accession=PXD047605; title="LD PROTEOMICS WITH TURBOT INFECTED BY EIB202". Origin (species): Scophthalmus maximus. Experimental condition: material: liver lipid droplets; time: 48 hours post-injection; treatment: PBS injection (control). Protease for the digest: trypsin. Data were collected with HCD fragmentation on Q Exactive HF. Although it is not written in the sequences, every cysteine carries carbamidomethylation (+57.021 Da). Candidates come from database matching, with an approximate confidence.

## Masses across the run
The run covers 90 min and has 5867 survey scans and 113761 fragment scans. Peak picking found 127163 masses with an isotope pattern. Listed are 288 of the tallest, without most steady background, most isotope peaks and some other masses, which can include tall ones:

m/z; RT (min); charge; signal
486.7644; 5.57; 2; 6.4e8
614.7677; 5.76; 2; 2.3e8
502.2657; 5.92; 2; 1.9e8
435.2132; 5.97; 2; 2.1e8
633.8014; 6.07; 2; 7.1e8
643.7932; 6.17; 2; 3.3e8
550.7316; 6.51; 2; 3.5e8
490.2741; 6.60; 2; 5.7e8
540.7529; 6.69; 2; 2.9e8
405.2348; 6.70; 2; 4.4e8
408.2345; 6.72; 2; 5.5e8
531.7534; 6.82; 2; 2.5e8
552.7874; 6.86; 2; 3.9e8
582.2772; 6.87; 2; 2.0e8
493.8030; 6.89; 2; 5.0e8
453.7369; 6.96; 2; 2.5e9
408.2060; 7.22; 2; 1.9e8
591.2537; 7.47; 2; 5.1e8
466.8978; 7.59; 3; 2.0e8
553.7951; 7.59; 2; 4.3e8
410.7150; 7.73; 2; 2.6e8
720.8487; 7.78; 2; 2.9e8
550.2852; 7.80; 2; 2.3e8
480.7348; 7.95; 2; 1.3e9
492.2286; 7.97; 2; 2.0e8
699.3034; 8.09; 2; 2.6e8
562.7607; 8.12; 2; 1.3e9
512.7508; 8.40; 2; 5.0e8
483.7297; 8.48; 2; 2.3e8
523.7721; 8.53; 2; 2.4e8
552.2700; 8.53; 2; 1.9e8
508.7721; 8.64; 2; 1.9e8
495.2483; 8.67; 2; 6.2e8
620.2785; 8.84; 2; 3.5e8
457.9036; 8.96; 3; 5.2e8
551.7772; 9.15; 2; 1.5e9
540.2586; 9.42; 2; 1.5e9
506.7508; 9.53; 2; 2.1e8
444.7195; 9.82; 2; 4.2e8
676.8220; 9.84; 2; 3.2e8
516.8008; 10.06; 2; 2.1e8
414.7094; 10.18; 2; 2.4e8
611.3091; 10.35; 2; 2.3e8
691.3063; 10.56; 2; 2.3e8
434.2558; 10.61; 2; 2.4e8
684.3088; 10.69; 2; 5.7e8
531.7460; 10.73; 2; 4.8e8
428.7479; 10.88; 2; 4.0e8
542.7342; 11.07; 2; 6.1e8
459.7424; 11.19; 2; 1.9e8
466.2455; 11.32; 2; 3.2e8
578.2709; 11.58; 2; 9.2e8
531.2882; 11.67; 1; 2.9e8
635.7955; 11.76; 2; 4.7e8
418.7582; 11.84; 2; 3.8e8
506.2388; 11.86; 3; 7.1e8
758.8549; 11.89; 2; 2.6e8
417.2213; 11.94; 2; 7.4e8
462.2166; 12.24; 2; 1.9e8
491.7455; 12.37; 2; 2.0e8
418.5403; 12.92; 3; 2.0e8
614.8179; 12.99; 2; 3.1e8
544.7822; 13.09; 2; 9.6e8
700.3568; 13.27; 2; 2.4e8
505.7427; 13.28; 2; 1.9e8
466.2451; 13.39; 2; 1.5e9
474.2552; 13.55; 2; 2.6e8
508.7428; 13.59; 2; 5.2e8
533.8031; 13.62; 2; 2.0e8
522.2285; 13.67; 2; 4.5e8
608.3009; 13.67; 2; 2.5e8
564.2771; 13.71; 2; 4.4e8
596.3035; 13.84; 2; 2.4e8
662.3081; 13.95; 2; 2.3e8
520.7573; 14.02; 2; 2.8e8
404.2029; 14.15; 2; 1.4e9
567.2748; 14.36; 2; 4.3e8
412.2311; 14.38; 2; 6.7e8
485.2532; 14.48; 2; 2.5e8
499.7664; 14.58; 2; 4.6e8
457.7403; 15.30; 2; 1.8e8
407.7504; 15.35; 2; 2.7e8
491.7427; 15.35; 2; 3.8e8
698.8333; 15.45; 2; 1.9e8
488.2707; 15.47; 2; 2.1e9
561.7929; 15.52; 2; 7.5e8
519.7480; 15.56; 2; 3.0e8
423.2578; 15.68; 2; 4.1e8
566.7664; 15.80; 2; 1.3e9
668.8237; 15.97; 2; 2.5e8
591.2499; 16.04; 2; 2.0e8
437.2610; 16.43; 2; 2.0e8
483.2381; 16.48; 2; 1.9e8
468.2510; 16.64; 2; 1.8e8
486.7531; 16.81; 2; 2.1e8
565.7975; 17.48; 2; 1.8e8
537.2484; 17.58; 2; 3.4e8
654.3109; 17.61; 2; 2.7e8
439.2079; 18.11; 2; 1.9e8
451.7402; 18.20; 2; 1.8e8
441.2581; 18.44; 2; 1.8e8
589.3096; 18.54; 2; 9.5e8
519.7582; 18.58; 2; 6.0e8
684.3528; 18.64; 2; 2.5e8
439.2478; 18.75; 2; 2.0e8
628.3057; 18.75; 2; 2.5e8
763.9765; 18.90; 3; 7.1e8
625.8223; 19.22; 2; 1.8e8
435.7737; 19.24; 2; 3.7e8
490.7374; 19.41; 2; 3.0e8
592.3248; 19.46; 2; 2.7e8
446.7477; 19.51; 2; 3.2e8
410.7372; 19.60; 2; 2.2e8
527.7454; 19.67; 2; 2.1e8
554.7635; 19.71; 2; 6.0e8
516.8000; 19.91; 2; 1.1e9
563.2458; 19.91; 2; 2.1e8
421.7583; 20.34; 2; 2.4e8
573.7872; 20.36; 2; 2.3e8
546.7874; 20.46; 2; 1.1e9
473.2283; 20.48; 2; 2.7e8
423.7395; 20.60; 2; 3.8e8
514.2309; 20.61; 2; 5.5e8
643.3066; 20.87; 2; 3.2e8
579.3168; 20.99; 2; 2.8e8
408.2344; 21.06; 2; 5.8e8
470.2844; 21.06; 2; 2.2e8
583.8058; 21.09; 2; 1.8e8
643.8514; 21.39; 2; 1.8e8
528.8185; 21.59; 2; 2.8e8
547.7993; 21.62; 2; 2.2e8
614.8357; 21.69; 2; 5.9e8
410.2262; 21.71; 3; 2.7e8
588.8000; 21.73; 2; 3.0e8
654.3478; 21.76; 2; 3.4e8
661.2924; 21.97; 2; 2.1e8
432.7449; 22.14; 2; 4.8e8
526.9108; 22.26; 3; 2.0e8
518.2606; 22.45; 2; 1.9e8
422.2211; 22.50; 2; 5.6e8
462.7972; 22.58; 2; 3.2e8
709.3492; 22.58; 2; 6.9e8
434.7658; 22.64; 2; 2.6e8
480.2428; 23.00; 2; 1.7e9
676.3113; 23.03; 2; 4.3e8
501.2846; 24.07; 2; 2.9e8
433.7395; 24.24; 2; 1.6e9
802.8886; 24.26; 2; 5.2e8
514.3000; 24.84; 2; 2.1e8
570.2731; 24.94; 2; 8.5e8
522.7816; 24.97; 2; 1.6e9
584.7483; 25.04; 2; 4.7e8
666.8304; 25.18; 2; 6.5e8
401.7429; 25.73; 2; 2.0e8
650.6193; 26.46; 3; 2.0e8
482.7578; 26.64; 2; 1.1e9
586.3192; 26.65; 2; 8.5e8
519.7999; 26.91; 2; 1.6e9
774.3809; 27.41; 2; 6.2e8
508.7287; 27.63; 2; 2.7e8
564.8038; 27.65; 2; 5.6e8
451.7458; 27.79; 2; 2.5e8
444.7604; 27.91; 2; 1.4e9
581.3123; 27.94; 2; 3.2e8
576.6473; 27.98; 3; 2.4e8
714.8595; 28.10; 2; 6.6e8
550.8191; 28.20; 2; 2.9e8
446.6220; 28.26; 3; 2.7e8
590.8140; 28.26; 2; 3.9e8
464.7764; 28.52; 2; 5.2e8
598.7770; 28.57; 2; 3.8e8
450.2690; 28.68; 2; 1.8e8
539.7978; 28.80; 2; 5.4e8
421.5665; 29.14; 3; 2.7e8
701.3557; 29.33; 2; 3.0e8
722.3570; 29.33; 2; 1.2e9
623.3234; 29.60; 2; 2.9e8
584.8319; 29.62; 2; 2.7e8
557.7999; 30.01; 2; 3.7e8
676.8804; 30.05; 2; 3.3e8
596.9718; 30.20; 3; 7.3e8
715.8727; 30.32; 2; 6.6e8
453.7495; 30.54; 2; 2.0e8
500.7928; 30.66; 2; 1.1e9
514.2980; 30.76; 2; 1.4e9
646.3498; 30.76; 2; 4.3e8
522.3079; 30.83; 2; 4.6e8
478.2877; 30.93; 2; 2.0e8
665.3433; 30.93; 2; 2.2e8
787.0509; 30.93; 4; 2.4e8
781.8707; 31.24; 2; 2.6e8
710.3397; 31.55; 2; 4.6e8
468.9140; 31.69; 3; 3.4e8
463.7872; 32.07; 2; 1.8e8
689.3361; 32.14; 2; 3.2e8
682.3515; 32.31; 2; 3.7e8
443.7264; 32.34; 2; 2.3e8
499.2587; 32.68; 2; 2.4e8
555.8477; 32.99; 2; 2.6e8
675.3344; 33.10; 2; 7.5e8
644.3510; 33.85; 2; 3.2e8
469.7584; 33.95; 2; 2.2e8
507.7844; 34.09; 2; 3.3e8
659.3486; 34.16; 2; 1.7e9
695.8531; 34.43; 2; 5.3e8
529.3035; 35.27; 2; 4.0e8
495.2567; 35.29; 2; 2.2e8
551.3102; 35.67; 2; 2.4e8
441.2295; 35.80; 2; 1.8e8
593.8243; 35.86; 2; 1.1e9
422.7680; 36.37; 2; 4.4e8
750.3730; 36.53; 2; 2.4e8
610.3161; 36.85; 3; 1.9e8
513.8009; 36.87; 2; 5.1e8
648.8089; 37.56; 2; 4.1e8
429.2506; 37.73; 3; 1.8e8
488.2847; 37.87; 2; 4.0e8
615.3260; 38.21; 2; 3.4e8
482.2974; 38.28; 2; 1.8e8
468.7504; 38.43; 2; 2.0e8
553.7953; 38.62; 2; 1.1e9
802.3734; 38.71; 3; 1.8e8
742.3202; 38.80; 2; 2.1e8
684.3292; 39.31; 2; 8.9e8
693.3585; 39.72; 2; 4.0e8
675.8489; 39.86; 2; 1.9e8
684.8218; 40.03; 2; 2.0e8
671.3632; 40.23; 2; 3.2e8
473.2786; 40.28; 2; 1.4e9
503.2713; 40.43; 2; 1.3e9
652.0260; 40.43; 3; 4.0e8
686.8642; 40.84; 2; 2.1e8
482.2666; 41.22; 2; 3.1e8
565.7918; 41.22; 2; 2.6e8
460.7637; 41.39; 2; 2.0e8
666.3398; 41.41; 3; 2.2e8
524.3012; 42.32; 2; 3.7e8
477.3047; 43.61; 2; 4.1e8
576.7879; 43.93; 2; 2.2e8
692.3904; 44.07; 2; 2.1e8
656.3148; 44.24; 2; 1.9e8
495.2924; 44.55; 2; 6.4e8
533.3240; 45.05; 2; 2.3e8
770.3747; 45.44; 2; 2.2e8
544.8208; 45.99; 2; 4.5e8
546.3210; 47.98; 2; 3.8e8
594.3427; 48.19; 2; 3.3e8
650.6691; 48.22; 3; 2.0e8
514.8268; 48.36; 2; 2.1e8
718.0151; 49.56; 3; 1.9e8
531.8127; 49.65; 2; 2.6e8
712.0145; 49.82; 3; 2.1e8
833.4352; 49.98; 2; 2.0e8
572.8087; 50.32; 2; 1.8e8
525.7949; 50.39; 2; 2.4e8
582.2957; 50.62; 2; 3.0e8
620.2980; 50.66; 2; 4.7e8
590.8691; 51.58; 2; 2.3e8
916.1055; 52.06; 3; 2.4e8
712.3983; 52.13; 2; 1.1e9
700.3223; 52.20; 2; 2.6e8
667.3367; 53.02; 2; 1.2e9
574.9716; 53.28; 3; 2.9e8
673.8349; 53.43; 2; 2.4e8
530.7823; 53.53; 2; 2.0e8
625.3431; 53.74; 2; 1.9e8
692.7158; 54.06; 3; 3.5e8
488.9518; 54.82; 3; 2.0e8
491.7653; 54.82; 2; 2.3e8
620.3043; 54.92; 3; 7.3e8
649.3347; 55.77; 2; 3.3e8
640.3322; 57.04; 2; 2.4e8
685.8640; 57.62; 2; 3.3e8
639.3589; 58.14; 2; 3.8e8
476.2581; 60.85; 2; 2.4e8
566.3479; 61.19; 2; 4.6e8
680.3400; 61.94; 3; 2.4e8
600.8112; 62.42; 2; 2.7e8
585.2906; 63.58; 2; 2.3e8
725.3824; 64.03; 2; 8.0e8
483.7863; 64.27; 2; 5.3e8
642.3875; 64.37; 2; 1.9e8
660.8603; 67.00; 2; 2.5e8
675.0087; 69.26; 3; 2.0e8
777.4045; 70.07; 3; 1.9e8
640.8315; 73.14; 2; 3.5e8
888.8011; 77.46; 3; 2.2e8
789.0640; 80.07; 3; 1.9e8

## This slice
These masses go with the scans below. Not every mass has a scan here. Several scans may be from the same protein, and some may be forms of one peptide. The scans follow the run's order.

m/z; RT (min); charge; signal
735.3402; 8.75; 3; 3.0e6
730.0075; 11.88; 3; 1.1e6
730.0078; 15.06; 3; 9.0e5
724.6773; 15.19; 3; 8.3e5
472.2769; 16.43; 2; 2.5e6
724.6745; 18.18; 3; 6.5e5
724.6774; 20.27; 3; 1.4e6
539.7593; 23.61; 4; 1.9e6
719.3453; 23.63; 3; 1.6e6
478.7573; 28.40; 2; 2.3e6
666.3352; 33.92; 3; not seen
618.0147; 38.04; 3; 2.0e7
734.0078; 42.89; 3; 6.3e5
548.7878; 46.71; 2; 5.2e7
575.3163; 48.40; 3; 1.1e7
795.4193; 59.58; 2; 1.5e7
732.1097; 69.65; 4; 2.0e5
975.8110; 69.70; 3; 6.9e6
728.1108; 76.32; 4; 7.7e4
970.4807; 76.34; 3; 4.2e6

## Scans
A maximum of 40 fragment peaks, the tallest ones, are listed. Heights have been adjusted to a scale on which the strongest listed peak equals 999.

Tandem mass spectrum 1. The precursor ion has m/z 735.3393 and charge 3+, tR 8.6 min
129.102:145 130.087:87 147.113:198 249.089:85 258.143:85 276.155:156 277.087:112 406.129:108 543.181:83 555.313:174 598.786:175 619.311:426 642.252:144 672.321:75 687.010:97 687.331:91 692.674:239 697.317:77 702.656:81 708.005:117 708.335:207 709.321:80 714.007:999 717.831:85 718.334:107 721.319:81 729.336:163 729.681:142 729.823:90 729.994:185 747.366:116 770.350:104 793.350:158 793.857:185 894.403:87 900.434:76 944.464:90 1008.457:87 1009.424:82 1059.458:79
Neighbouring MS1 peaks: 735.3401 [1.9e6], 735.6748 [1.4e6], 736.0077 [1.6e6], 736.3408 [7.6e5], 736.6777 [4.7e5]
Explained peaks: y1 +K at 147.113, y2 +E at 276.155, y7 at 894.403, y8 +N at 1008.457, y12++ at 717.831, b2 +M[Oxidation]E at 277.087, b3 +E at 406.129, b4 +H at 543.181, b5 +V at 642.252, b6 +K at 770.350, b10++ at 598.786, b12++ +NM at 721.319, y1-H2O at 129.102, y1-NH3 at 130.087, y2-H2O at 258.143, y12-NH3++ at 709.321, a2 at 249.089, prec-CH4SO+++ at 714.007, prec-H2O+++ at 729.336, y12++ isotope at 718.334
First choice: M[Oxidation]EEHVKPLTDNMQPM[Dioxidation]VEK
Estimated confidence: 60%
Not ruled out: M[Oxidation]EEHVKPLTDNM[Dioxidation]QPMVEK (confidence 25%); other (confidence 15%)
The fragments leave the site open.

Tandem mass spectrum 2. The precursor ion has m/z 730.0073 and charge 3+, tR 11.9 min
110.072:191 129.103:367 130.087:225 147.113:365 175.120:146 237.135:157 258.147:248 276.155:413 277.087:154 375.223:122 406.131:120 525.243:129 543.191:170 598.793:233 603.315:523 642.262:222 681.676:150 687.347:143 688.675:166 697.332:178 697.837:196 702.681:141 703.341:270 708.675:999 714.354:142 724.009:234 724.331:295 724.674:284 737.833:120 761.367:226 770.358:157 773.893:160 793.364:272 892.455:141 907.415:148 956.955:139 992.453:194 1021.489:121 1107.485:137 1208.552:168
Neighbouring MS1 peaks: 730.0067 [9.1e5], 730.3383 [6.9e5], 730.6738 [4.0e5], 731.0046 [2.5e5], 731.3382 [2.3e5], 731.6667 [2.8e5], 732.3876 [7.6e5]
Explained peaks: y1 +K at 147.113, y2 +E at 276.155, y3 +V at 375.223, y5 +PM at 603.315, y8 +NM[Oxidation]Q at 992.453, y9 +D at 1107.485, y10 +T at 1208.552, y13++ +KPL at 773.893, b2 +M[Oxidation]E at 277.087, b3 +E at 406.131, b4 +H at 543.191, b5 +V at 642.262, b6 +K at 770.358, b10++ at 598.793, b13++ +NM[Oxidation]Q at 793.364, b15++ +PM at 907.415, b16++ +V at 956.955, y1-H2O at 129.103, y1-NH3 at 130.087, y2-H2O at 258.147, y6-NH3 at 714.354, prec-CH4SO+++ at 708.675, prec-H2O+++ at 724.009, prec-NH3+++ at 724.331, int HV at 237.135, Imm-H at 110.072
First choice: M[Oxidation]EEHVKPLTDNM[Oxidation]QPMVEK
Estimated confidence: 99%

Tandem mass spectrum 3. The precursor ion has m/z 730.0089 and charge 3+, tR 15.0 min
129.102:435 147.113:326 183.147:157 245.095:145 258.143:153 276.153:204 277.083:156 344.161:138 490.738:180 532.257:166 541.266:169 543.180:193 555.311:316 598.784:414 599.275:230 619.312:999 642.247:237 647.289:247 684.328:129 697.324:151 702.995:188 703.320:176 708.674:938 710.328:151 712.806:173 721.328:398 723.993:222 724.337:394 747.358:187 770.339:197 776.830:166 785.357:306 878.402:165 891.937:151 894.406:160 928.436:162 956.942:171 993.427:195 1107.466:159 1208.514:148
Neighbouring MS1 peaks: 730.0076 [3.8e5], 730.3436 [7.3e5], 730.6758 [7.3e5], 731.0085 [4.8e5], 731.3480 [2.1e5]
Same precursor as scan 2, but 3 min later. A modification may sit on another residue here, which would move the fragments between the two sites. Shared peaks include scan 2's b2, b4, b5, b10++, b16++, y1, y2 and y9.
Explained peaks: y1 +K at 147.113, y2 +E at 276.153, y5 +PM[Oxidation]V at 619.312, y6 +Q at 747.358, y7 +M at 878.402, y9 +DN at 1107.466, y10 +T at 1208.514, y15++ at 891.937, b2 +M[Oxidation]E at 277.083, b4 +EH at 543.180, b5 +V at 642.247, b6 +K at 770.339, b8++ +PL at 490.738, b9++ +T at 541.266, b10++ +D at 598.784, b12++ +NM at 721.328, b13++ +Q at 785.357, b16++ +PM[Oxidation]V at 956.942, y1-H2O at 129.102, y2-H2O at 258.143, y5-CH4SO at 555.311, b9-H2O++ at 532.257, b11-NH3++ at 647.289, b12-NH3++ at 712.806, b13-NH3++ at 776.830, prec-H2O+++ at 723.993, prec-NH3+++ at 724.337, int PM[Oxidation] at 245.095, int PM[Oxidation]V at 344.161
First choice: M[Oxidation]EEHVKPLTDNMQPM[Oxidation]VEK
Estimated confidence: 99%

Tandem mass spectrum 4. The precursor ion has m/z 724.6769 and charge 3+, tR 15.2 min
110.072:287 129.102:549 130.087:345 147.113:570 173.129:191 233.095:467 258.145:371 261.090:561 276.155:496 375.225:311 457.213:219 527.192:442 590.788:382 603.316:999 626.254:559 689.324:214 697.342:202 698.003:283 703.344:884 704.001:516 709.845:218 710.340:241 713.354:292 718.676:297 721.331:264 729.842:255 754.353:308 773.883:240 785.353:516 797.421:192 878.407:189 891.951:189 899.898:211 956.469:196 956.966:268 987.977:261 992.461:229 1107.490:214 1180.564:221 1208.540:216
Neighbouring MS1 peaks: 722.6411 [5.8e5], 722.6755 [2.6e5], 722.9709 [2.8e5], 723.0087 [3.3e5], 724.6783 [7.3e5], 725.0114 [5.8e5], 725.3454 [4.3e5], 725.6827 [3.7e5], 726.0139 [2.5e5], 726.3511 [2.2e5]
Relative to scan 2, this peptide measures about 15.99 Da lighter. Shared peaks include scan 2's y1, y2, y3, y5, y8, y9, y10 and y13++. Shifted by that mass, divided by the ion's charge: that scan's b2 to 261.090, b4 to 527.192, b6 to 754.353, b10++ to 590.788, b13++ to 785.353.
Explained peaks: y1 +K at 147.113, y2 +E at 276.155, y3 +V at 375.225, y5 +PM at 603.316, y7 +M[Oxidation]Q at 878.407, y8 +N at 992.461, y9 +D at 1107.490, y10 +T at 1208.540, y12++ +PL at 709.845, y13++ +K at 773.883, y15++ +HV at 891.951, y16++ +E at 956.469, b2 +ME at 261.090, b4 +EH at 527.192, b5 +V at 626.254, b6 +K at 754.353, b10 at 1180.564, b10++ at 590.788, b12++ +NM[Oxidation] at 721.331, b13++ +Q at 785.353, y1-H2O at 129.102, y1-NH3 at 130.087, y2-H2O at 258.145, y6-H2O at 713.354, a2 at 233.095, prec-CH4SO+++ at 703.344, prec-H2O+++ at 718.676, int PMVE at 457.213, Imm-H at 110.072, y12++ isotope at 710.340, y16++ isotope at 956.966
First choice: MEEHVKPLTDNM[Oxidation]QPMVEK
Estimated confidence: 99%

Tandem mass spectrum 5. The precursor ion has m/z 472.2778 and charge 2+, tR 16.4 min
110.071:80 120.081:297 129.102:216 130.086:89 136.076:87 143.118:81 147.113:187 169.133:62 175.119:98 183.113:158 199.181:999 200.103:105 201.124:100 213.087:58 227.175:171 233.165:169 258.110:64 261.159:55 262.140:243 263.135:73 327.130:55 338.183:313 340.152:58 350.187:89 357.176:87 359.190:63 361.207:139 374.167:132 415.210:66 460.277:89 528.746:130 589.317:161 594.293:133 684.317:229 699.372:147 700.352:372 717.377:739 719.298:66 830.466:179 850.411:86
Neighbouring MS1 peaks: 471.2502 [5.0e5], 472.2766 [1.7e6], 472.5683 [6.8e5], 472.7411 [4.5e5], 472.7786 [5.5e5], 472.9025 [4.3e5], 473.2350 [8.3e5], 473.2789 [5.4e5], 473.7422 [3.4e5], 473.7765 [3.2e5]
Explained peaks: y1 +K at 147.113, y2 +D at 262.140, y3 +V at 361.207, y4 +V at 460.277, y5 +E at 589.317, y6 +Q at 717.377, y6++ at 359.190, y7 +I at 830.466, b2 +LI at 227.175, y1-H2O at 129.102, y1-NH3 at 130.086, y6-H2O at 699.372, y6-NH3 at 700.352, y6-H2O++ at 350.187, a2 at 199.181, int QE at 258.110, int QEV at 357.176
First choice: LIQEVVDK
Estimated confidence: 99%

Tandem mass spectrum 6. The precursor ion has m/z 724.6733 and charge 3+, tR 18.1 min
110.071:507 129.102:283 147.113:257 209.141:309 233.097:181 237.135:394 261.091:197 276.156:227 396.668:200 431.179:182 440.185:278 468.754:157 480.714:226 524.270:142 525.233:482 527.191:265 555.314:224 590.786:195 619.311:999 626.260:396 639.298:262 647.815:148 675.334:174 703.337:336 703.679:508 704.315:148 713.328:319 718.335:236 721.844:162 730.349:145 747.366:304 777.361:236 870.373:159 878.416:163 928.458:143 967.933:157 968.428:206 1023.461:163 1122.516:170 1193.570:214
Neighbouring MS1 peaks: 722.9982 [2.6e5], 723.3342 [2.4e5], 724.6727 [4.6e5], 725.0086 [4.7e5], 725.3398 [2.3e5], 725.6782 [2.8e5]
The same precursor as scan 4, but 3 min later. A modification may sit on another residue here, which would move the fragments between the two sites. The peaks in common include scan 4's b2, b4, b5, b10++, y1, y2 and y7.
Explained peaks: y1 +K at 147.113, y2 +E at 276.156, y5 +PM[Oxidation]V at 619.311, y6 +Q at 747.366, y7 +M at 878.416, b2 +ME at 261.091, b4 +EH at 527.191, b5 +V at 626.260, b10++ at 590.786, b11++ +N at 647.815, b12++ +M at 713.328, b13++ +Q at 777.361, y1-H2O at 129.102, y5-CH4SO at 555.314, y6-NH3 at 730.349, y8-CH4SO at 928.458, b9-H2O++ at 524.270, b11-NH3++ at 639.298, b12-H2O++ at 704.315, a2 at 233.097, int HV-CO at 209.141, int HV at 237.135, Imm-H at 110.071
First choice: MEEHVKPLTDNMQPM[Oxidation]VEK
Estimated confidence: 99%

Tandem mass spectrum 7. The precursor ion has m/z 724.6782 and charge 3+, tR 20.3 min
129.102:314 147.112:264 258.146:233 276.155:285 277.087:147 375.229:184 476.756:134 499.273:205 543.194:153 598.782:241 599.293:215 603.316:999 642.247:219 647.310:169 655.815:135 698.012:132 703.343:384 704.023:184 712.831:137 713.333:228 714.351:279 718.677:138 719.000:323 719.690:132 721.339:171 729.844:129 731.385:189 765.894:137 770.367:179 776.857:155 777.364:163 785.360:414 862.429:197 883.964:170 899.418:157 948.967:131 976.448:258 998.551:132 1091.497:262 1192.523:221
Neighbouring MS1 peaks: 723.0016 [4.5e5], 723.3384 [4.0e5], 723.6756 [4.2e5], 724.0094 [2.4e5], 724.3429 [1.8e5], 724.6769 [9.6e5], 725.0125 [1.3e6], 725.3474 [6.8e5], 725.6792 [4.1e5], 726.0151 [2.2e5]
The same precursor as scan 4, but 5 min later. A modification may sit on another residue here, which would move the fragments between the two sites. The peaks in common include scan 4's b12++, b13++, y1, y2, y3 and y5.
Explained peaks: y1 +K at 147.112, y2 +E at 276.155, y3 +V at 375.229, y5 +PM at 603.316, y6 +Q at 731.385, y7 +M at 862.429, y8 +N at 976.448, y9 +D at 1091.497, y10 +T at 1192.523, y13++ +KPL at 765.894, y15++ +HV at 883.964, b2 +M[Oxidation]E at 277.087, b4 +EH at 543.194, b5 +V at 642.247, b6 +K at 770.367, b10++ at 598.782, b11++ +N at 655.815, b12++ +M at 721.339, b13++ +Q at 785.360, b15++ +PM at 899.418, y1-H2O at 129.102, y2-H2O at 258.146, y6-NH3 at 714.351, b11-NH3++ at 647.310, b12-NH3++ at 712.831, b13-NH3++ at 776.857, prec-H2O+++ at 718.677, prec-NH3+++ at 719.000, b12-NH3++ isotope at 713.333, b13-NH3++ isotope at 777.364
First choice: M[Oxidation]EEHVKPLTDNMQPMVEK
Estimated confidence: 99%

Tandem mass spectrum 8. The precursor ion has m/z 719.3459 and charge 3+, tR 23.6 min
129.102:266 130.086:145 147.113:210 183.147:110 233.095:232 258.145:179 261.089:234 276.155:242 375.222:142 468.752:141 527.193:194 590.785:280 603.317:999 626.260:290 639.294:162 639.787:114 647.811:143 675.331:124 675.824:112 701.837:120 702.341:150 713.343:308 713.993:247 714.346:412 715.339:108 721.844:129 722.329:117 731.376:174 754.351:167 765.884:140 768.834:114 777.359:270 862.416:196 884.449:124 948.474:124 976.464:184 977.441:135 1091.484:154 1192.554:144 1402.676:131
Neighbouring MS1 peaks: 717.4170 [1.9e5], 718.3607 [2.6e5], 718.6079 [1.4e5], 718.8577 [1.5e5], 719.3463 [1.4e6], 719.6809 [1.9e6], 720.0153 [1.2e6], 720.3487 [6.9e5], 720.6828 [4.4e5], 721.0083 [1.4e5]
Relative to scan 6, the neutral mass is about 15.98 Da lighter. Shared peaks include that scan's b2, b4, b5, b10++, b11++, b13++, y1 and y2. Moved by the same mass: scan 6's y5 to 603.317, y6 to 731.376, y7 to 862.416.
Explained peaks: y1 +K at 147.113, y2 +E at 276.155, y3 +V at 375.222, y5 +PM at 603.317, y6 +Q at 731.376, y7 +M at 862.416, y8 +N at 976.464, y9 +D at 1091.484, y12 +PLT at 1402.676, y12++ at 701.837, y13++ +K at 765.884, y16++ +EHV at 948.474, b2 +ME at 261.089, b4 +EH at 527.193, b5 +V at 626.260, b6 +K at 754.351, b10++ at 590.785, b11++ +N at 647.811, b13++ +MQ at 777.359, y1-H2O at 129.102, y1-NH3 at 130.086, y2-H2O at 258.145, y6-NH3 at 714.346, b11-NH3++ at 639.294, b13-NH3++ at 768.834, a2 at 233.095, y12++ isotope at 702.341
First choice: MEEHVKPLTDNMQPMVEK
Estimated confidence: 99%

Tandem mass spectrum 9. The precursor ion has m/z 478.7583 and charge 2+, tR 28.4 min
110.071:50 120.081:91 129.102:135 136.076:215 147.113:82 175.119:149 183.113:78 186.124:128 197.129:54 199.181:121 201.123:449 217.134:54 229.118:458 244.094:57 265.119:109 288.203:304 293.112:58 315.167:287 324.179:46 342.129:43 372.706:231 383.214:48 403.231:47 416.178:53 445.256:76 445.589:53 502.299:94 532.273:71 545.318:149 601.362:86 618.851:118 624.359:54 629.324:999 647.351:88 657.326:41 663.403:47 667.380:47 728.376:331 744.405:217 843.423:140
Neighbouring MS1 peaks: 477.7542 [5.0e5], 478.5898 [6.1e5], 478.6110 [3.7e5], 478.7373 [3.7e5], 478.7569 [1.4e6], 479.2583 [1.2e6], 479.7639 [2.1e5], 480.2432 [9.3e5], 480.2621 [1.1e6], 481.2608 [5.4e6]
Explained peaks: y1 +R at 175.119, y2 +L at 288.203, y3 +D at 403.231, y4 +E at 532.273, y5 +P at 629.324, y5++ at 315.167, y7 +DV at 843.423, b2 +LD at 229.118, a2 at 201.123, int VP at 197.129, int PED at 342.129
First choice: LDVPEDLR
Estimated confidence: 98%

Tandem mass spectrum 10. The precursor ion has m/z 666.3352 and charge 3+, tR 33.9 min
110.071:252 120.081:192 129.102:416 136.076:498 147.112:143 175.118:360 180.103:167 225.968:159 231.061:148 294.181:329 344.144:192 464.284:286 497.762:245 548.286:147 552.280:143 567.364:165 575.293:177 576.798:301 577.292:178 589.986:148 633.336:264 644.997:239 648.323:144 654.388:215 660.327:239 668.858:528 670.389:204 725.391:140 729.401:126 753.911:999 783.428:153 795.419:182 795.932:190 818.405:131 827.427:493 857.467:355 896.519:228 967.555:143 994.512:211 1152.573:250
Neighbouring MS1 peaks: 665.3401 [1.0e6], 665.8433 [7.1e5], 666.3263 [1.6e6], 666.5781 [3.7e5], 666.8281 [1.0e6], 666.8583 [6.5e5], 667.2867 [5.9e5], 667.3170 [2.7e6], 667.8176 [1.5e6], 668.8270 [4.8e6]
Explained peaks: y1 +R at 175.118, y6 at 729.401, y8 +GA at 857.467, y9 +H at 994.512, y9++ at 497.762, y10++ +T at 548.286, y11 +G at 1152.573, y11++ at 576.798, y12++ +I at 633.336, y13++ +A at 668.858, y14++ +L at 725.391, y15++ +G at 753.911, y16++ +M[Oxidation] at 827.427, b2 +DD at 231.061, b3 +L at 344.144, prec-CH4SO+++ at 644.997, prec-H2O+++ at 660.327, Imm-H at 110.071
First choice: DDLM[Oxidation]GLAIGTHGANIQQAR
Estimated confidence: 99%
Looks chimeric with: LRDSVVM[Oxidation]QSALESPVPVR (3+), giving y5 at 567.364, y6 at 654.388, b6 at 670.389, y8 at 896.519, y9 at 967.555

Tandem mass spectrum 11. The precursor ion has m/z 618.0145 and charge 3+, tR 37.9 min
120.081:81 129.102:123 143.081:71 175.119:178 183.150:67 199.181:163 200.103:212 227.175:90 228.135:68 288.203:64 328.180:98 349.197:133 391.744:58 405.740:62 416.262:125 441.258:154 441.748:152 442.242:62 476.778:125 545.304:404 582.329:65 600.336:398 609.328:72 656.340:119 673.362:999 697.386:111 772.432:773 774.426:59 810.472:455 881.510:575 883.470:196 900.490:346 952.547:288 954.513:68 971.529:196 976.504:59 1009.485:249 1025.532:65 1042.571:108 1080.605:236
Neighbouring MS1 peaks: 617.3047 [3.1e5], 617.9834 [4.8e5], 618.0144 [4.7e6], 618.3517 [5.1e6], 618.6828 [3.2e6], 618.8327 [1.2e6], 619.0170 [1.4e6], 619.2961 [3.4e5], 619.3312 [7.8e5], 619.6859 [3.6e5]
Explained peaks: y1 +R at 175.119, y2 +L at 288.203, y3 +Q at 416.262, y4 +E at 545.304, y5 +Q at 673.362, y6 +V at 772.432, y7 +Q at 900.490, y8 +A at 971.529, y9 +A at 1042.571, b5 at 600.336, b6 +P at 697.386, b6++ at 349.197, b7 +L at 810.472, b7++ at 405.740, b8 +A at 881.510, b8++ at 441.258, b9 +A at 952.547, b9++ at 476.778, b10 +Q at 1080.605, y5-NH3 at 656.340, y5-H2O++ at 328.180, y7-NH3 at 883.470, y7-H2O++ at 441.748, y9-NH3 at 1025.532, b5-H2O at 582.329, int AA at 143.081, int AQ at 200.103, int QV at 228.135
First choice: KTQLEPLAAQVQEQLR
Estimated confidence: 99%

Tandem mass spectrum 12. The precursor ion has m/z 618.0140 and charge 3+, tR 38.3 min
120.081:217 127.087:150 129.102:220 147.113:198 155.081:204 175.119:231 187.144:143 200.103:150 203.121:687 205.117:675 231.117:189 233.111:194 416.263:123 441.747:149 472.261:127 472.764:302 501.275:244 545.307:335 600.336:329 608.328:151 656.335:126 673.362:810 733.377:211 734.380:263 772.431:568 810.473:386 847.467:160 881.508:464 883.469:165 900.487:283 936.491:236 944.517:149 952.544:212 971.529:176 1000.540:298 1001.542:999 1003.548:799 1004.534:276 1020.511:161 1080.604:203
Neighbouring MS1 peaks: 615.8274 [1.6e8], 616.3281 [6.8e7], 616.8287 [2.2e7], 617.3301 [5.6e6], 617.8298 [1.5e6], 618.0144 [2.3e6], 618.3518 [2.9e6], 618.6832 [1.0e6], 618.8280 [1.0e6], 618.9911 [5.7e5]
Same precursor as scan 11 and at about the same time. Recurring here: that scan's b10, y1, y3, y4, y5, y6, y7 and y8.
Explained peaks: y1 +R at 175.119, y3 +QL at 416.263, y4 +E at 545.307, y5 +Q at 673.362, y6 +V at 772.431, y7 +Q at 900.487, y8 +A at 971.529, b5 at 600.336, b7 +PL at 810.473, b8 +A at 881.508, b9 +A at 952.544, b10 +Q at 1080.604, y5-NH3 at 656.335, y7-NH3 at 883.469, y7-H2O++ at 441.747
First choice: KTQLEPLAAQVQEQLR
Estimated confidence: 99%

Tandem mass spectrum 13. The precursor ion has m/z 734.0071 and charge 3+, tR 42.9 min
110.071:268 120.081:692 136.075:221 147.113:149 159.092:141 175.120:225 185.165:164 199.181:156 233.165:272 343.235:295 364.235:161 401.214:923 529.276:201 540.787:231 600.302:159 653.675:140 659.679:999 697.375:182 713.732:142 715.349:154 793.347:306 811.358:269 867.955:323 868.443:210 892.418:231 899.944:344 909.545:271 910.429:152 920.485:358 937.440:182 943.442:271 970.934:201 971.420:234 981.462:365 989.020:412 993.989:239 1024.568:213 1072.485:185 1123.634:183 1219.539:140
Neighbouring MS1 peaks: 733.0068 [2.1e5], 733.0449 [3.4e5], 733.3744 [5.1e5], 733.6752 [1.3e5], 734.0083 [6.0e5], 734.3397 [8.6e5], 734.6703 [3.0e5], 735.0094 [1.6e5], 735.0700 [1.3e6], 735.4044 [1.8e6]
Explained peaks: y1 +R at 175.120, y3 +PE at 401.214, y4 +Q at 529.276, y5 +W at 715.349, y7 +NN at 943.442, y8 +E at 1072.485, y9 +F at 1219.539, b8 at 811.358, b9 +V at 910.429, b10 +A at 981.462, b8-H2O at 793.347, b9-H2O at 892.418, Imm-H at 110.071, Imm-F at 120.081, Imm-W at 159.092
First choice: DVHDGSVTVAFENNWQPER
Estimated confidence: 99%

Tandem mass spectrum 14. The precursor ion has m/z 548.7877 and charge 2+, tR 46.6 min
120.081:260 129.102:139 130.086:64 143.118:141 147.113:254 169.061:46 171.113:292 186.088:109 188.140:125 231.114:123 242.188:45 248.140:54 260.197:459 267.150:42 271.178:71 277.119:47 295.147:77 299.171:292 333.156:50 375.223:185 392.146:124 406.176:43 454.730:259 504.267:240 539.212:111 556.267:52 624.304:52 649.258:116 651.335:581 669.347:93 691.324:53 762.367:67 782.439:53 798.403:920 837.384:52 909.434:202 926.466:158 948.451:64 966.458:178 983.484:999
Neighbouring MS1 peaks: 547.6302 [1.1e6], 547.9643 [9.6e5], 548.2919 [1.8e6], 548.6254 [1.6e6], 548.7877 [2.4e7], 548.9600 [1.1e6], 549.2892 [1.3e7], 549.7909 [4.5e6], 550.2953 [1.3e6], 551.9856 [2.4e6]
Explained peaks: y1 +K at 147.113, y2 +L at 260.197, y3 +D at 375.223, y4 +E at 504.267, y5 +F at 651.335, y6 +F at 798.403, y7 +Q at 926.466, y8 +G at 983.484, b2 +LG at 171.113, b3 +Q at 299.171, b7 at 837.384, y1-H2O at 129.102, y1-NH3 at 130.086, y2-H2O at 242.188, y7-NH3 at 909.434, y7-H2O++ at 454.730, y8-NH3 at 966.458, a2 at 143.118, a3 at 271.178, int GQ at 186.088, int FF-CO at 267.150, int FE at 277.119, int FF at 295.147, int GQF at 333.156, int FED at 392.146, int FFED at 539.212, Imm-F at 120.081
First choice: LGQFFEDLK
Estimated confidence: 99%
Looks chimeric with: RNPMGLIVALDDNSK (3+), giving b5 at 556.267, b6 at 669.347, y6 at 691.324, y7 at 762.367, b7 at 782.439

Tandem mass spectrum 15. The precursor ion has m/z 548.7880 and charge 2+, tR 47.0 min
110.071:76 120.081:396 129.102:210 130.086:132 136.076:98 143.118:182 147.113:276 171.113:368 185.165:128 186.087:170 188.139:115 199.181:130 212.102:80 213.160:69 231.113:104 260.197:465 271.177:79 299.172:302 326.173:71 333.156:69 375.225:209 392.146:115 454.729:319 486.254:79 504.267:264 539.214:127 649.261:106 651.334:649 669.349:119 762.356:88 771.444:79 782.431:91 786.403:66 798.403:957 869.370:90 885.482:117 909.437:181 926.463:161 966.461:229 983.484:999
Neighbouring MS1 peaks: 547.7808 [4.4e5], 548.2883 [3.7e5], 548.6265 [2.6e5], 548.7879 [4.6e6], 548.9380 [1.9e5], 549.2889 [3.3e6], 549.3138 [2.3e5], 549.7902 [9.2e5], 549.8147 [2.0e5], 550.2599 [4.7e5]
The same precursor as scan 14 and at about the same time. The peaks in common include that scan's y1, y2, y3, y4, y5, y6, y7 and y8.
Explained peaks: y1 +K at 147.113, y2 +L at 260.197, y3 +D at 375.225, y4 +E at 504.267, y5 +F at 651.334, y5++ at 326.173, y6 +F at 798.403, y7 +Q at 926.463, y8 +G at 983.484, b2 +LG at 171.113, b3 +Q at 299.172, y1-H2O at 129.102, y1-NH3 at 130.086, y4-H2O at 486.254, y7-NH3 at 909.437, y7-H2O++ at 454.729, y8-NH3 at 966.461, a2 at 143.118, a3 at 271.177, int GQ at 186.087, int GQF at 333.156, int FED at 392.146, int FFED at 539.214, Imm-F at 120.081
First choice: LGQFFEDLK
Estimated confidence: 99%

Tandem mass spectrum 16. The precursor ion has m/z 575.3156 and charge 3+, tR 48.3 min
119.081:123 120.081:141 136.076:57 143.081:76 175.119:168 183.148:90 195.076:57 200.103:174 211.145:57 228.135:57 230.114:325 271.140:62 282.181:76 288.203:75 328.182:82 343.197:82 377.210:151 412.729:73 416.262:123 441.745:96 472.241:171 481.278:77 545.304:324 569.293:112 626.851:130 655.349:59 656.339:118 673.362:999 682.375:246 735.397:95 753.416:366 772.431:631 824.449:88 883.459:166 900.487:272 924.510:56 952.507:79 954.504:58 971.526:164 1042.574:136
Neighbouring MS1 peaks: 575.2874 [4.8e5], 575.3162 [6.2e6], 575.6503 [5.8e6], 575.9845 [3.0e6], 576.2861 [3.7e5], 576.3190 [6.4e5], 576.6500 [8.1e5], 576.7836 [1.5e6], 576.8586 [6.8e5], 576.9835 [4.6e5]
Compared with scan 12, this peptide measures about 128.10 Da lighter. Recurring here: that scan's y1, y3, y4, y5, y6, y7 and y8. Moved by the same mass: scan 12's b5 to 472.241 (b4 here), b7 to 682.375 (b6 here), b8 to 753.416 (b7 here), b9 to 824.449 (b8 here), b10 to 952.507 (b9 here).
Explained peaks: y1 +R at 175.119, y2 +L at 288.203, y3 +Q at 416.262, y4 +E at 545.304, y5 +Q at 673.362, y6 +V at 772.431, y7 +Q at 900.487, y8 +A at 971.526, y11++ +PLA at 626.851, b2 +TQ at 230.114, b3 +L at 343.197, b4 +E at 472.241, b5 +P at 569.293, b6 +L at 682.375, b7 +A at 753.416, b8 +A at 824.449, b9 +Q at 952.507, y5-H2O at 655.349, y5-NH3 at 656.339, y5-H2O++ at 328.182, y7-NH3 at 883.459, y7-H2O++ at 441.745, y8-NH3 at 954.504, b7-H2O at 735.397, a9 at 924.510, int AA at 143.081, int PL-CO at 183.148, int AQ at 200.103, int PL at 211.145, int QV at 228.135, int AAQ at 271.140, int PLA at 282.181, int PLAAQ at 481.278
First choice: TQLEPLAAQVQEQLR
Estimated confidence: 99%

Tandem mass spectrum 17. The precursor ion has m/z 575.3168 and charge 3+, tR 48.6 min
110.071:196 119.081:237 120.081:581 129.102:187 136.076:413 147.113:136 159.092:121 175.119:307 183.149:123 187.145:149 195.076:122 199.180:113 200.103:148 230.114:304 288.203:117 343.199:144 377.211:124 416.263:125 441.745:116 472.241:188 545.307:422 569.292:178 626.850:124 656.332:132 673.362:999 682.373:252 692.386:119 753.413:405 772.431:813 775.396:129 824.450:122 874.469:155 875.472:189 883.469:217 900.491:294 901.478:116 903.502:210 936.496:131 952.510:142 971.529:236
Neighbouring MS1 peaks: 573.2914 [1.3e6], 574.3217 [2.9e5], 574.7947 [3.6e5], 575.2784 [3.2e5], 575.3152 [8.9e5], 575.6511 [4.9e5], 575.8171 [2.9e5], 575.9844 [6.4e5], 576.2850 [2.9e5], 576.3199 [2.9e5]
The same precursor as scan 16 and at about the same time. Shared peaks include scan 16's y2, y3, y4, y5, y6, y7, y8 and y11++.
Explained peaks: y1 +R at 175.119, y2 +L at 288.203, y3 +Q at 416.263, y4 +E at 545.307, y5 +Q at 673.362, y6 +V at 772.431, y7 +Q at 900.491, y8 +A at 971.529, y11++ +PLA at 626.850, b2 +TQ at 230.114, b3 +L at 343.199, b4 +E at 472.241, b5 +P at 569.292, b6 +L at 682.373, b7 +A at 753.413, b8 +A at 824.450, b9 +Q at 952.510, y5-NH3 at 656.332, y7-NH3 at 883.469, y7-H2O++ at 441.745, int AQ at 200.103
First choice: TQLEPLAAQVQEQLR
Estimated confidence: 99%

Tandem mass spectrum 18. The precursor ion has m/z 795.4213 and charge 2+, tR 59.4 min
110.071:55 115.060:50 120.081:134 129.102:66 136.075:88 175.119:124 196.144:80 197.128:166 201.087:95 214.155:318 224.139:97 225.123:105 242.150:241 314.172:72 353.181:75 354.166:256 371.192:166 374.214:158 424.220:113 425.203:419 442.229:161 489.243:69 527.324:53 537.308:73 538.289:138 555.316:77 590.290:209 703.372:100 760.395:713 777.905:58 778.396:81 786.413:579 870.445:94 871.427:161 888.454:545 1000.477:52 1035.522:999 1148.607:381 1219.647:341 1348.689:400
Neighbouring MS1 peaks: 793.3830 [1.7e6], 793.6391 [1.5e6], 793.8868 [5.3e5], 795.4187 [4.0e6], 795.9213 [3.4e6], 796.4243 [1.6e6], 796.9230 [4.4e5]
Explained peaks: y1 +R at 175.119, y3 +QA at 374.214, y4 +D at 489.243, y5 +T at 590.290, y6 +L at 703.372, y7 +G at 760.395, y8 +Q at 888.454, y9 +F at 1035.522, y10 +L at 1148.607, y11 +A at 1219.647, y12 +E at 1348.689, b2 +QL at 242.150, b3 +E at 371.192, b4 +A at 442.229, b5 +L at 555.316, y8-NH3 at 871.427, b2-H2O at 224.139, b2-NH3 at 225.123, b3-H2O at 353.181, b3-NH3 at 354.166, b4-H2O at 424.220, b4-NH3 at 425.203, b5-H2O at 537.308, b5-NH3 at 538.289, a2 at 214.155, prec-H2O++ at 786.413, int EA at 201.087, int LEA at 314.172, Imm-F at 120.081
First choice: QLEALFQGLTDQAR
Estimated confidence: 99%

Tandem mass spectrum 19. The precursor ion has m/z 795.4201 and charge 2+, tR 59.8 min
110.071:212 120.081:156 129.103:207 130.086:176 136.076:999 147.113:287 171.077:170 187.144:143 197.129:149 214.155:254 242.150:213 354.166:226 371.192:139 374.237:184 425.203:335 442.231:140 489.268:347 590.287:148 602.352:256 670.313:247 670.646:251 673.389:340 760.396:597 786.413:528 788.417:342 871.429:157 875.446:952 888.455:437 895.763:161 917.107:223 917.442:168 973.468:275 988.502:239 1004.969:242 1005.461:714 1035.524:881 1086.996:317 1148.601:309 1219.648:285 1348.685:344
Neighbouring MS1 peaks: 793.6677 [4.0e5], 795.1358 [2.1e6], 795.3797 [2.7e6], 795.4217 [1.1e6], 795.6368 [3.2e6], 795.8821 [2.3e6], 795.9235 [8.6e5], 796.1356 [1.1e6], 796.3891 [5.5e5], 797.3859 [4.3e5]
Same precursor as scan 18 and at about the same time. Shared peaks include scan 18's b4, y5, y7, y8, y9, y10, y11 and y12.
Explained peaks: y5 at 590.287, y7 +GL at 760.396, y8 +Q at 888.455, y9 +F at 1035.524, y10 +L at 1148.601, y11 +A at 1219.648, y12 +E at 1348.685, b2 +QL at 242.150, b3 +E at 371.192, b4 +A at 442.231, y8-NH3 at 871.429, b3-NH3 at 354.166, b4-NH3 at 425.203, a2 at 214.155, prec-H2O++ at 786.413, Imm-F at 120.081
First choice: QLEALFQGLTDQAR
Estimated confidence: 99%
Looks chimeric with: QSTLGLYEHYM[Oxidation]RPYVGDYLSDAIDNIK (4+), giving y1 at 147.113, y4 at 489.268, y5 at 602.352, y6 at 673.389, y7 at 788.417, y8 at 875.446

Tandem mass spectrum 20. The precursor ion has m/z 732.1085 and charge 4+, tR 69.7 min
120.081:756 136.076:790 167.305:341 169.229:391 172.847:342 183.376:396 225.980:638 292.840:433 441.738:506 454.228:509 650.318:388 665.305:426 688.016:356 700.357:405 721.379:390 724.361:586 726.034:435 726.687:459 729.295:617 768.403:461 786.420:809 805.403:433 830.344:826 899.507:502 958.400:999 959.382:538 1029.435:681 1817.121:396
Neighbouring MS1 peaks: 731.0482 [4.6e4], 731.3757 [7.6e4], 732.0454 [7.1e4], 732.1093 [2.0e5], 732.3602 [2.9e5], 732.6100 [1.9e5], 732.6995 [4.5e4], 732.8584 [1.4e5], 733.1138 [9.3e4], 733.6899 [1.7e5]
Explained peaks: y5 at 729.295, y6 +T at 830.344, y7 +Q at 958.400, y8 +A at 1029.435, b7 at 786.420, b8 +L at 899.507, b7-H2O at 768.403, Imm-Y at 136.076
First choice: ITLEVTELIQSQDLANQAQTYM[Oxidation]EDR
Estimated confidence: 90%

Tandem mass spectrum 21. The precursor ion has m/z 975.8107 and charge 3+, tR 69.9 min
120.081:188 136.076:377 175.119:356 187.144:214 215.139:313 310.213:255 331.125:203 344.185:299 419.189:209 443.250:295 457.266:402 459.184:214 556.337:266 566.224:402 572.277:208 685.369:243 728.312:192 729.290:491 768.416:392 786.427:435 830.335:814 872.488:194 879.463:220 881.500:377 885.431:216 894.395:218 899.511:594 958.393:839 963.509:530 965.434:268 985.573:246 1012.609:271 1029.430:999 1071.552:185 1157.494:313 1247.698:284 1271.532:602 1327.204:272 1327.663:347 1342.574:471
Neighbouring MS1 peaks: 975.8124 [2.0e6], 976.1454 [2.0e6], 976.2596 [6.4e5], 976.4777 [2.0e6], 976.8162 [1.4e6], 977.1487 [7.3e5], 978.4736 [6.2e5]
The same neutral mass as scan 20, at another charge and at about the same time. The peaks in common include that scan's b7, b8, y5, y6, y7 and y8.
Explained peaks: y1 +R at 175.119, y3 +ED at 419.189, y4 +M[Oxidation] at 566.224, y5 +Y at 729.290, y6 +T at 830.335, y7 +Q at 958.393, y8 +A at 1029.430, y9 +Q at 1157.494, y10 +N at 1271.532, y11 +A at 1342.574, b2 +IT at 215.139, b4 +LE at 457.266, b5 +V at 556.337, b7 +TE at 786.427, b8 +L at 899.511, y7-CH4SO at 894.395, y8-CH4SO at 965.434, b3-H2O at 310.213, b7-H2O at 768.416, b8-H2O at 881.500, a2 at 187.144, int SQD at 331.125, int TLE at 344.185, int TLEV at 443.250, int QSQD at 459.184, Imm-Y at 136.076
First choice: ITLEVTELIQSQDLANQAQTYM[Oxidation]EDR
Estimated confidence: 99%

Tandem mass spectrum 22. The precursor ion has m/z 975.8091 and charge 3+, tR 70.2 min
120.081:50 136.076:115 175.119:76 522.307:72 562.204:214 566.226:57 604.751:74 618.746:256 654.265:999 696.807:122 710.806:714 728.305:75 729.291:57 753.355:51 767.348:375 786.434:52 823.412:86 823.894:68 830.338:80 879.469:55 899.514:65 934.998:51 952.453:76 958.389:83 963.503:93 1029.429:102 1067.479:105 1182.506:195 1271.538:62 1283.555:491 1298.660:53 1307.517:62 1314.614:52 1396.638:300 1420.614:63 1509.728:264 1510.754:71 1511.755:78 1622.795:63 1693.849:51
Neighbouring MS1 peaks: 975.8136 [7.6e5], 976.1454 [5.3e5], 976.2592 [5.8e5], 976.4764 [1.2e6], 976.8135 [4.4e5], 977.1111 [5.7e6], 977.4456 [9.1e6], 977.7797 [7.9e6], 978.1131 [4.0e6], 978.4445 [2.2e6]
The same neutral mass as scan 20, in a different charge state. The peaks in common include that scan's b7, b8, y5, y6, y7 and y8.
Explained peaks: y1 +R at 175.119, y4 +M[Oxidation]ED at 566.226, y5 +Y at 729.291, y6 +T at 830.338, y7 +Q at 958.389, y8 +A at 1029.429, y10 +NQ at 1271.538, b7 at 786.434, b8 +L at 899.514, Imm-Y at 136.076
First choice: ITLEVTELIQSQDLANQAQTYM[Oxidation]EDR
Estimated confidence: 90%

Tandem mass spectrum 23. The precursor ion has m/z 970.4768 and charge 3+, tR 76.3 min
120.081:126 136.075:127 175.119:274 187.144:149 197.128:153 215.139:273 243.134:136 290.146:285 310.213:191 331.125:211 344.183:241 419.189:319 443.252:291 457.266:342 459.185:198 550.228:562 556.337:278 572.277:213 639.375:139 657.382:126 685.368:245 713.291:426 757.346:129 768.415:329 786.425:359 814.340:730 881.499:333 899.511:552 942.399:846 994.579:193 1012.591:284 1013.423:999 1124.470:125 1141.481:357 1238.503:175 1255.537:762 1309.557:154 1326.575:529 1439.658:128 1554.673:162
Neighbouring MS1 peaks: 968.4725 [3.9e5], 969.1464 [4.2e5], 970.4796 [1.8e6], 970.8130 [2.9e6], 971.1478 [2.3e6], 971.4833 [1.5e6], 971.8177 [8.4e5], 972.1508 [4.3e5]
Compared with scan 20, the neutral mass is about 16.00 Da lighter. Shared peaks include scan 20's b7 and b8. Shifted by that mass: scan 20's y5 to 713.291, y6 to 814.340, y7 to 942.399.
Explained peaks: y1 +R at 175.119, y2 +D at 290.146, y3 +E at 419.189, y4 +M at 550.228, y5 +Y at 713.291, y6 +T at 814.340, y7 +Q at 942.399, y10 +NQA at 1255.537, y11 +A at 1326.575, y12 +L at 1439.658, y13 +D at 1554.673, b2 +IT at 215.139, b4 +LE at 457.266, b5 +V at 556.337, b6 +T at 657.382, b7 +E at 786.425, b8 +L at 899.511, b9 +I at 1012.591, y9-NH3 at 1124.470, y10-NH3 at 1238.503, y11-NH3 at 1309.557, b2-H2O at 197.128, b3-H2O at 310.213, b6-H2O at 639.375, b7-H2O at 768.415, b8-H2O at 881.499, b9-H2O at 994.579, a2 at 187.144, int LE at 243.134, int SQD at 331.125, int TLE at 344.183, int TLEV at 443.252, int QSQD at 459.185, Imm-Y at 136.075
First choice: ITLEVTELIQSQDLANQAQTYMEDR
Estimated confidence: 99%

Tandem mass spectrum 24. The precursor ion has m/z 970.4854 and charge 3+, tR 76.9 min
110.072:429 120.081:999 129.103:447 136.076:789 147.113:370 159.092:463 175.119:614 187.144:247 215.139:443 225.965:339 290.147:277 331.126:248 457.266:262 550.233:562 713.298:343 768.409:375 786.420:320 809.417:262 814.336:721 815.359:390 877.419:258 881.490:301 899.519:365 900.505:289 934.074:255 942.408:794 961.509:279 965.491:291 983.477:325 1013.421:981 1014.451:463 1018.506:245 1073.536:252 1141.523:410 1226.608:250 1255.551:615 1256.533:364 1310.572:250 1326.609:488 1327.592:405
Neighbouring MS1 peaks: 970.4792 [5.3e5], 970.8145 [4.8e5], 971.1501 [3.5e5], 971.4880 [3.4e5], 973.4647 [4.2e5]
The same precursor as scan 23. Recurring here: that scan's b8, y1, y2, y4, y5, y6, y7 and y10.
Explained peaks: y1 +R at 175.119, y2 +D at 290.147, y4 +ME at 550.233, y5 +Y at 713.298, y6 +T at 814.336, y7 +Q at 942.408, y8 +A at 1013.421, y10 +NQ at 1255.551, b2 +IT at 215.139, b4 +LE at 457.266, b7 +VTE at 786.420, b8 +L at 899.519, b7-H2O at 768.409, b8-H2O at 881.490, a2 at 187.144, int SQD at 331.126, Imm-Y at 136.076
First choice: ITLEVTELIQSQDLANQAQTYMEDR
Estimated confidence: 90%

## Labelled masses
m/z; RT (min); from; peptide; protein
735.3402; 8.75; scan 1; M[Oxidation]EEHVKPLTDNMQPM[Dioxidation]VEK (site uncertain); Putative type-4 ice-structuring protein-like (A0A2U9CZM5)
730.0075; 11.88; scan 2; M[Oxidation]EEHVKPLTDNM[Oxidation]QPMVEK; Putative type-4 ice-structuring protein-like (A0A2U9CZM5)
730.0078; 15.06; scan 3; M[Oxidation]EEHVKPLTDNMQPM[Oxidation]VEK; Putative type-4 ice-structuring protein-like (A0A2U9CZM5)
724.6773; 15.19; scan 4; MEEHVKPLTDNM[Oxidation]QPMVEK; Putative type-4 ice-structuring protein-like (A0A2U9CZM5)
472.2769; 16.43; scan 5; LIQEVVDK; small monomeric GTPase (A0A2U9C7F4)
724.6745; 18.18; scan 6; MEEHVKPLTDNMQPM[Oxidation]VEK; Putative type-4 ice-structuring protein-like (A0A2U9CZM5)
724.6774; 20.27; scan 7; M[Oxidation]EEHVKPLTDNMQPMVEK; Putative type-4 ice-structuring protein-like (A0A2U9CZM5)
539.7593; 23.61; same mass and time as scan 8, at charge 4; MEEHVKPLTDNMQPMVEK; Putative type-4 ice-structuring protein-like (A0A2U9CZM5)
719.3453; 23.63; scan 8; MEEHVKPLTDNMQPMVEK; Putative type-4 ice-structuring protein-like (A0A2U9CZM5)
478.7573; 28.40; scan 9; LDVPEDLR; small monomeric GTPase (A0A2U9C7F4)
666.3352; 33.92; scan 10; DDLM[Oxidation]GLAIGTHGANIQQAR; small monomeric GTPase (A0A2U9C7F4)
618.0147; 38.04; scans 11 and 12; KTQLEPLAAQVQEQLR; Putative type-4 ice-structuring protein-like (A0A2U9CZM5)
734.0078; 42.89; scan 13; DVHDGSVTVAFENNWQPER; small monomeric GTPase (A0A2U9C7F4)
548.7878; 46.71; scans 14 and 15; LGQFFEDLK; Putative type-4 ice-structuring protein-like (A0A2U9CZM5)
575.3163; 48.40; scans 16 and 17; TQLEPLAAQVQEQLR; Putative type-4 ice-structuring protein-like (A0A2U9CZM5)
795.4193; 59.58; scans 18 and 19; QLEALFQGLTDQAR; Putative type-4 ice-structuring protein-like (A0A2U9CZM5)
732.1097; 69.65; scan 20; ITLEVTELIQSQDLANQAQTYM[Oxidation]EDR; Putative type-4 ice-structuring protein-like (A0A2U9CZM5)
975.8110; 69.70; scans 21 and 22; ITLEVTELIQSQDLANQAQTYM[Oxidation]EDR; Putative type-4 ice-structuring protein-like (A0A2U9CZM5)
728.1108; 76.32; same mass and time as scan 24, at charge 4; ITLEVTELIQSQDLANQAQTYMEDR; Putative type-4 ice-structuring protein-like (A0A2U9CZM5)
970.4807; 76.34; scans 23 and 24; ITLEVTELIQSQDLANQAQTYMEDR; Putative type-4 ice-structuring protein-like (A0A2U9CZM5)

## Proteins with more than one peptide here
- Scans 1, 2, 3, 4, 6, 7, 8, 11, 12, 14, 15, 16, 17, 18, 19, 20, 21, 22, 23 and 24: 6 peptides of Putative type-4 ice-structuring protein-like (LOC118291851, A0A2U9CZM5). These scans cover residues 29-37, 40-80, 86-103 and 107-120 of its 124 residues.
- Scans 5, 9, 10 and 13: 4 peptides of small monomeric GTPase (SMAX5B_018999, A0A2U9C7F4). These scans cover residues 262-280, 371-378, 467-485 and 543-550 of its 861 residues.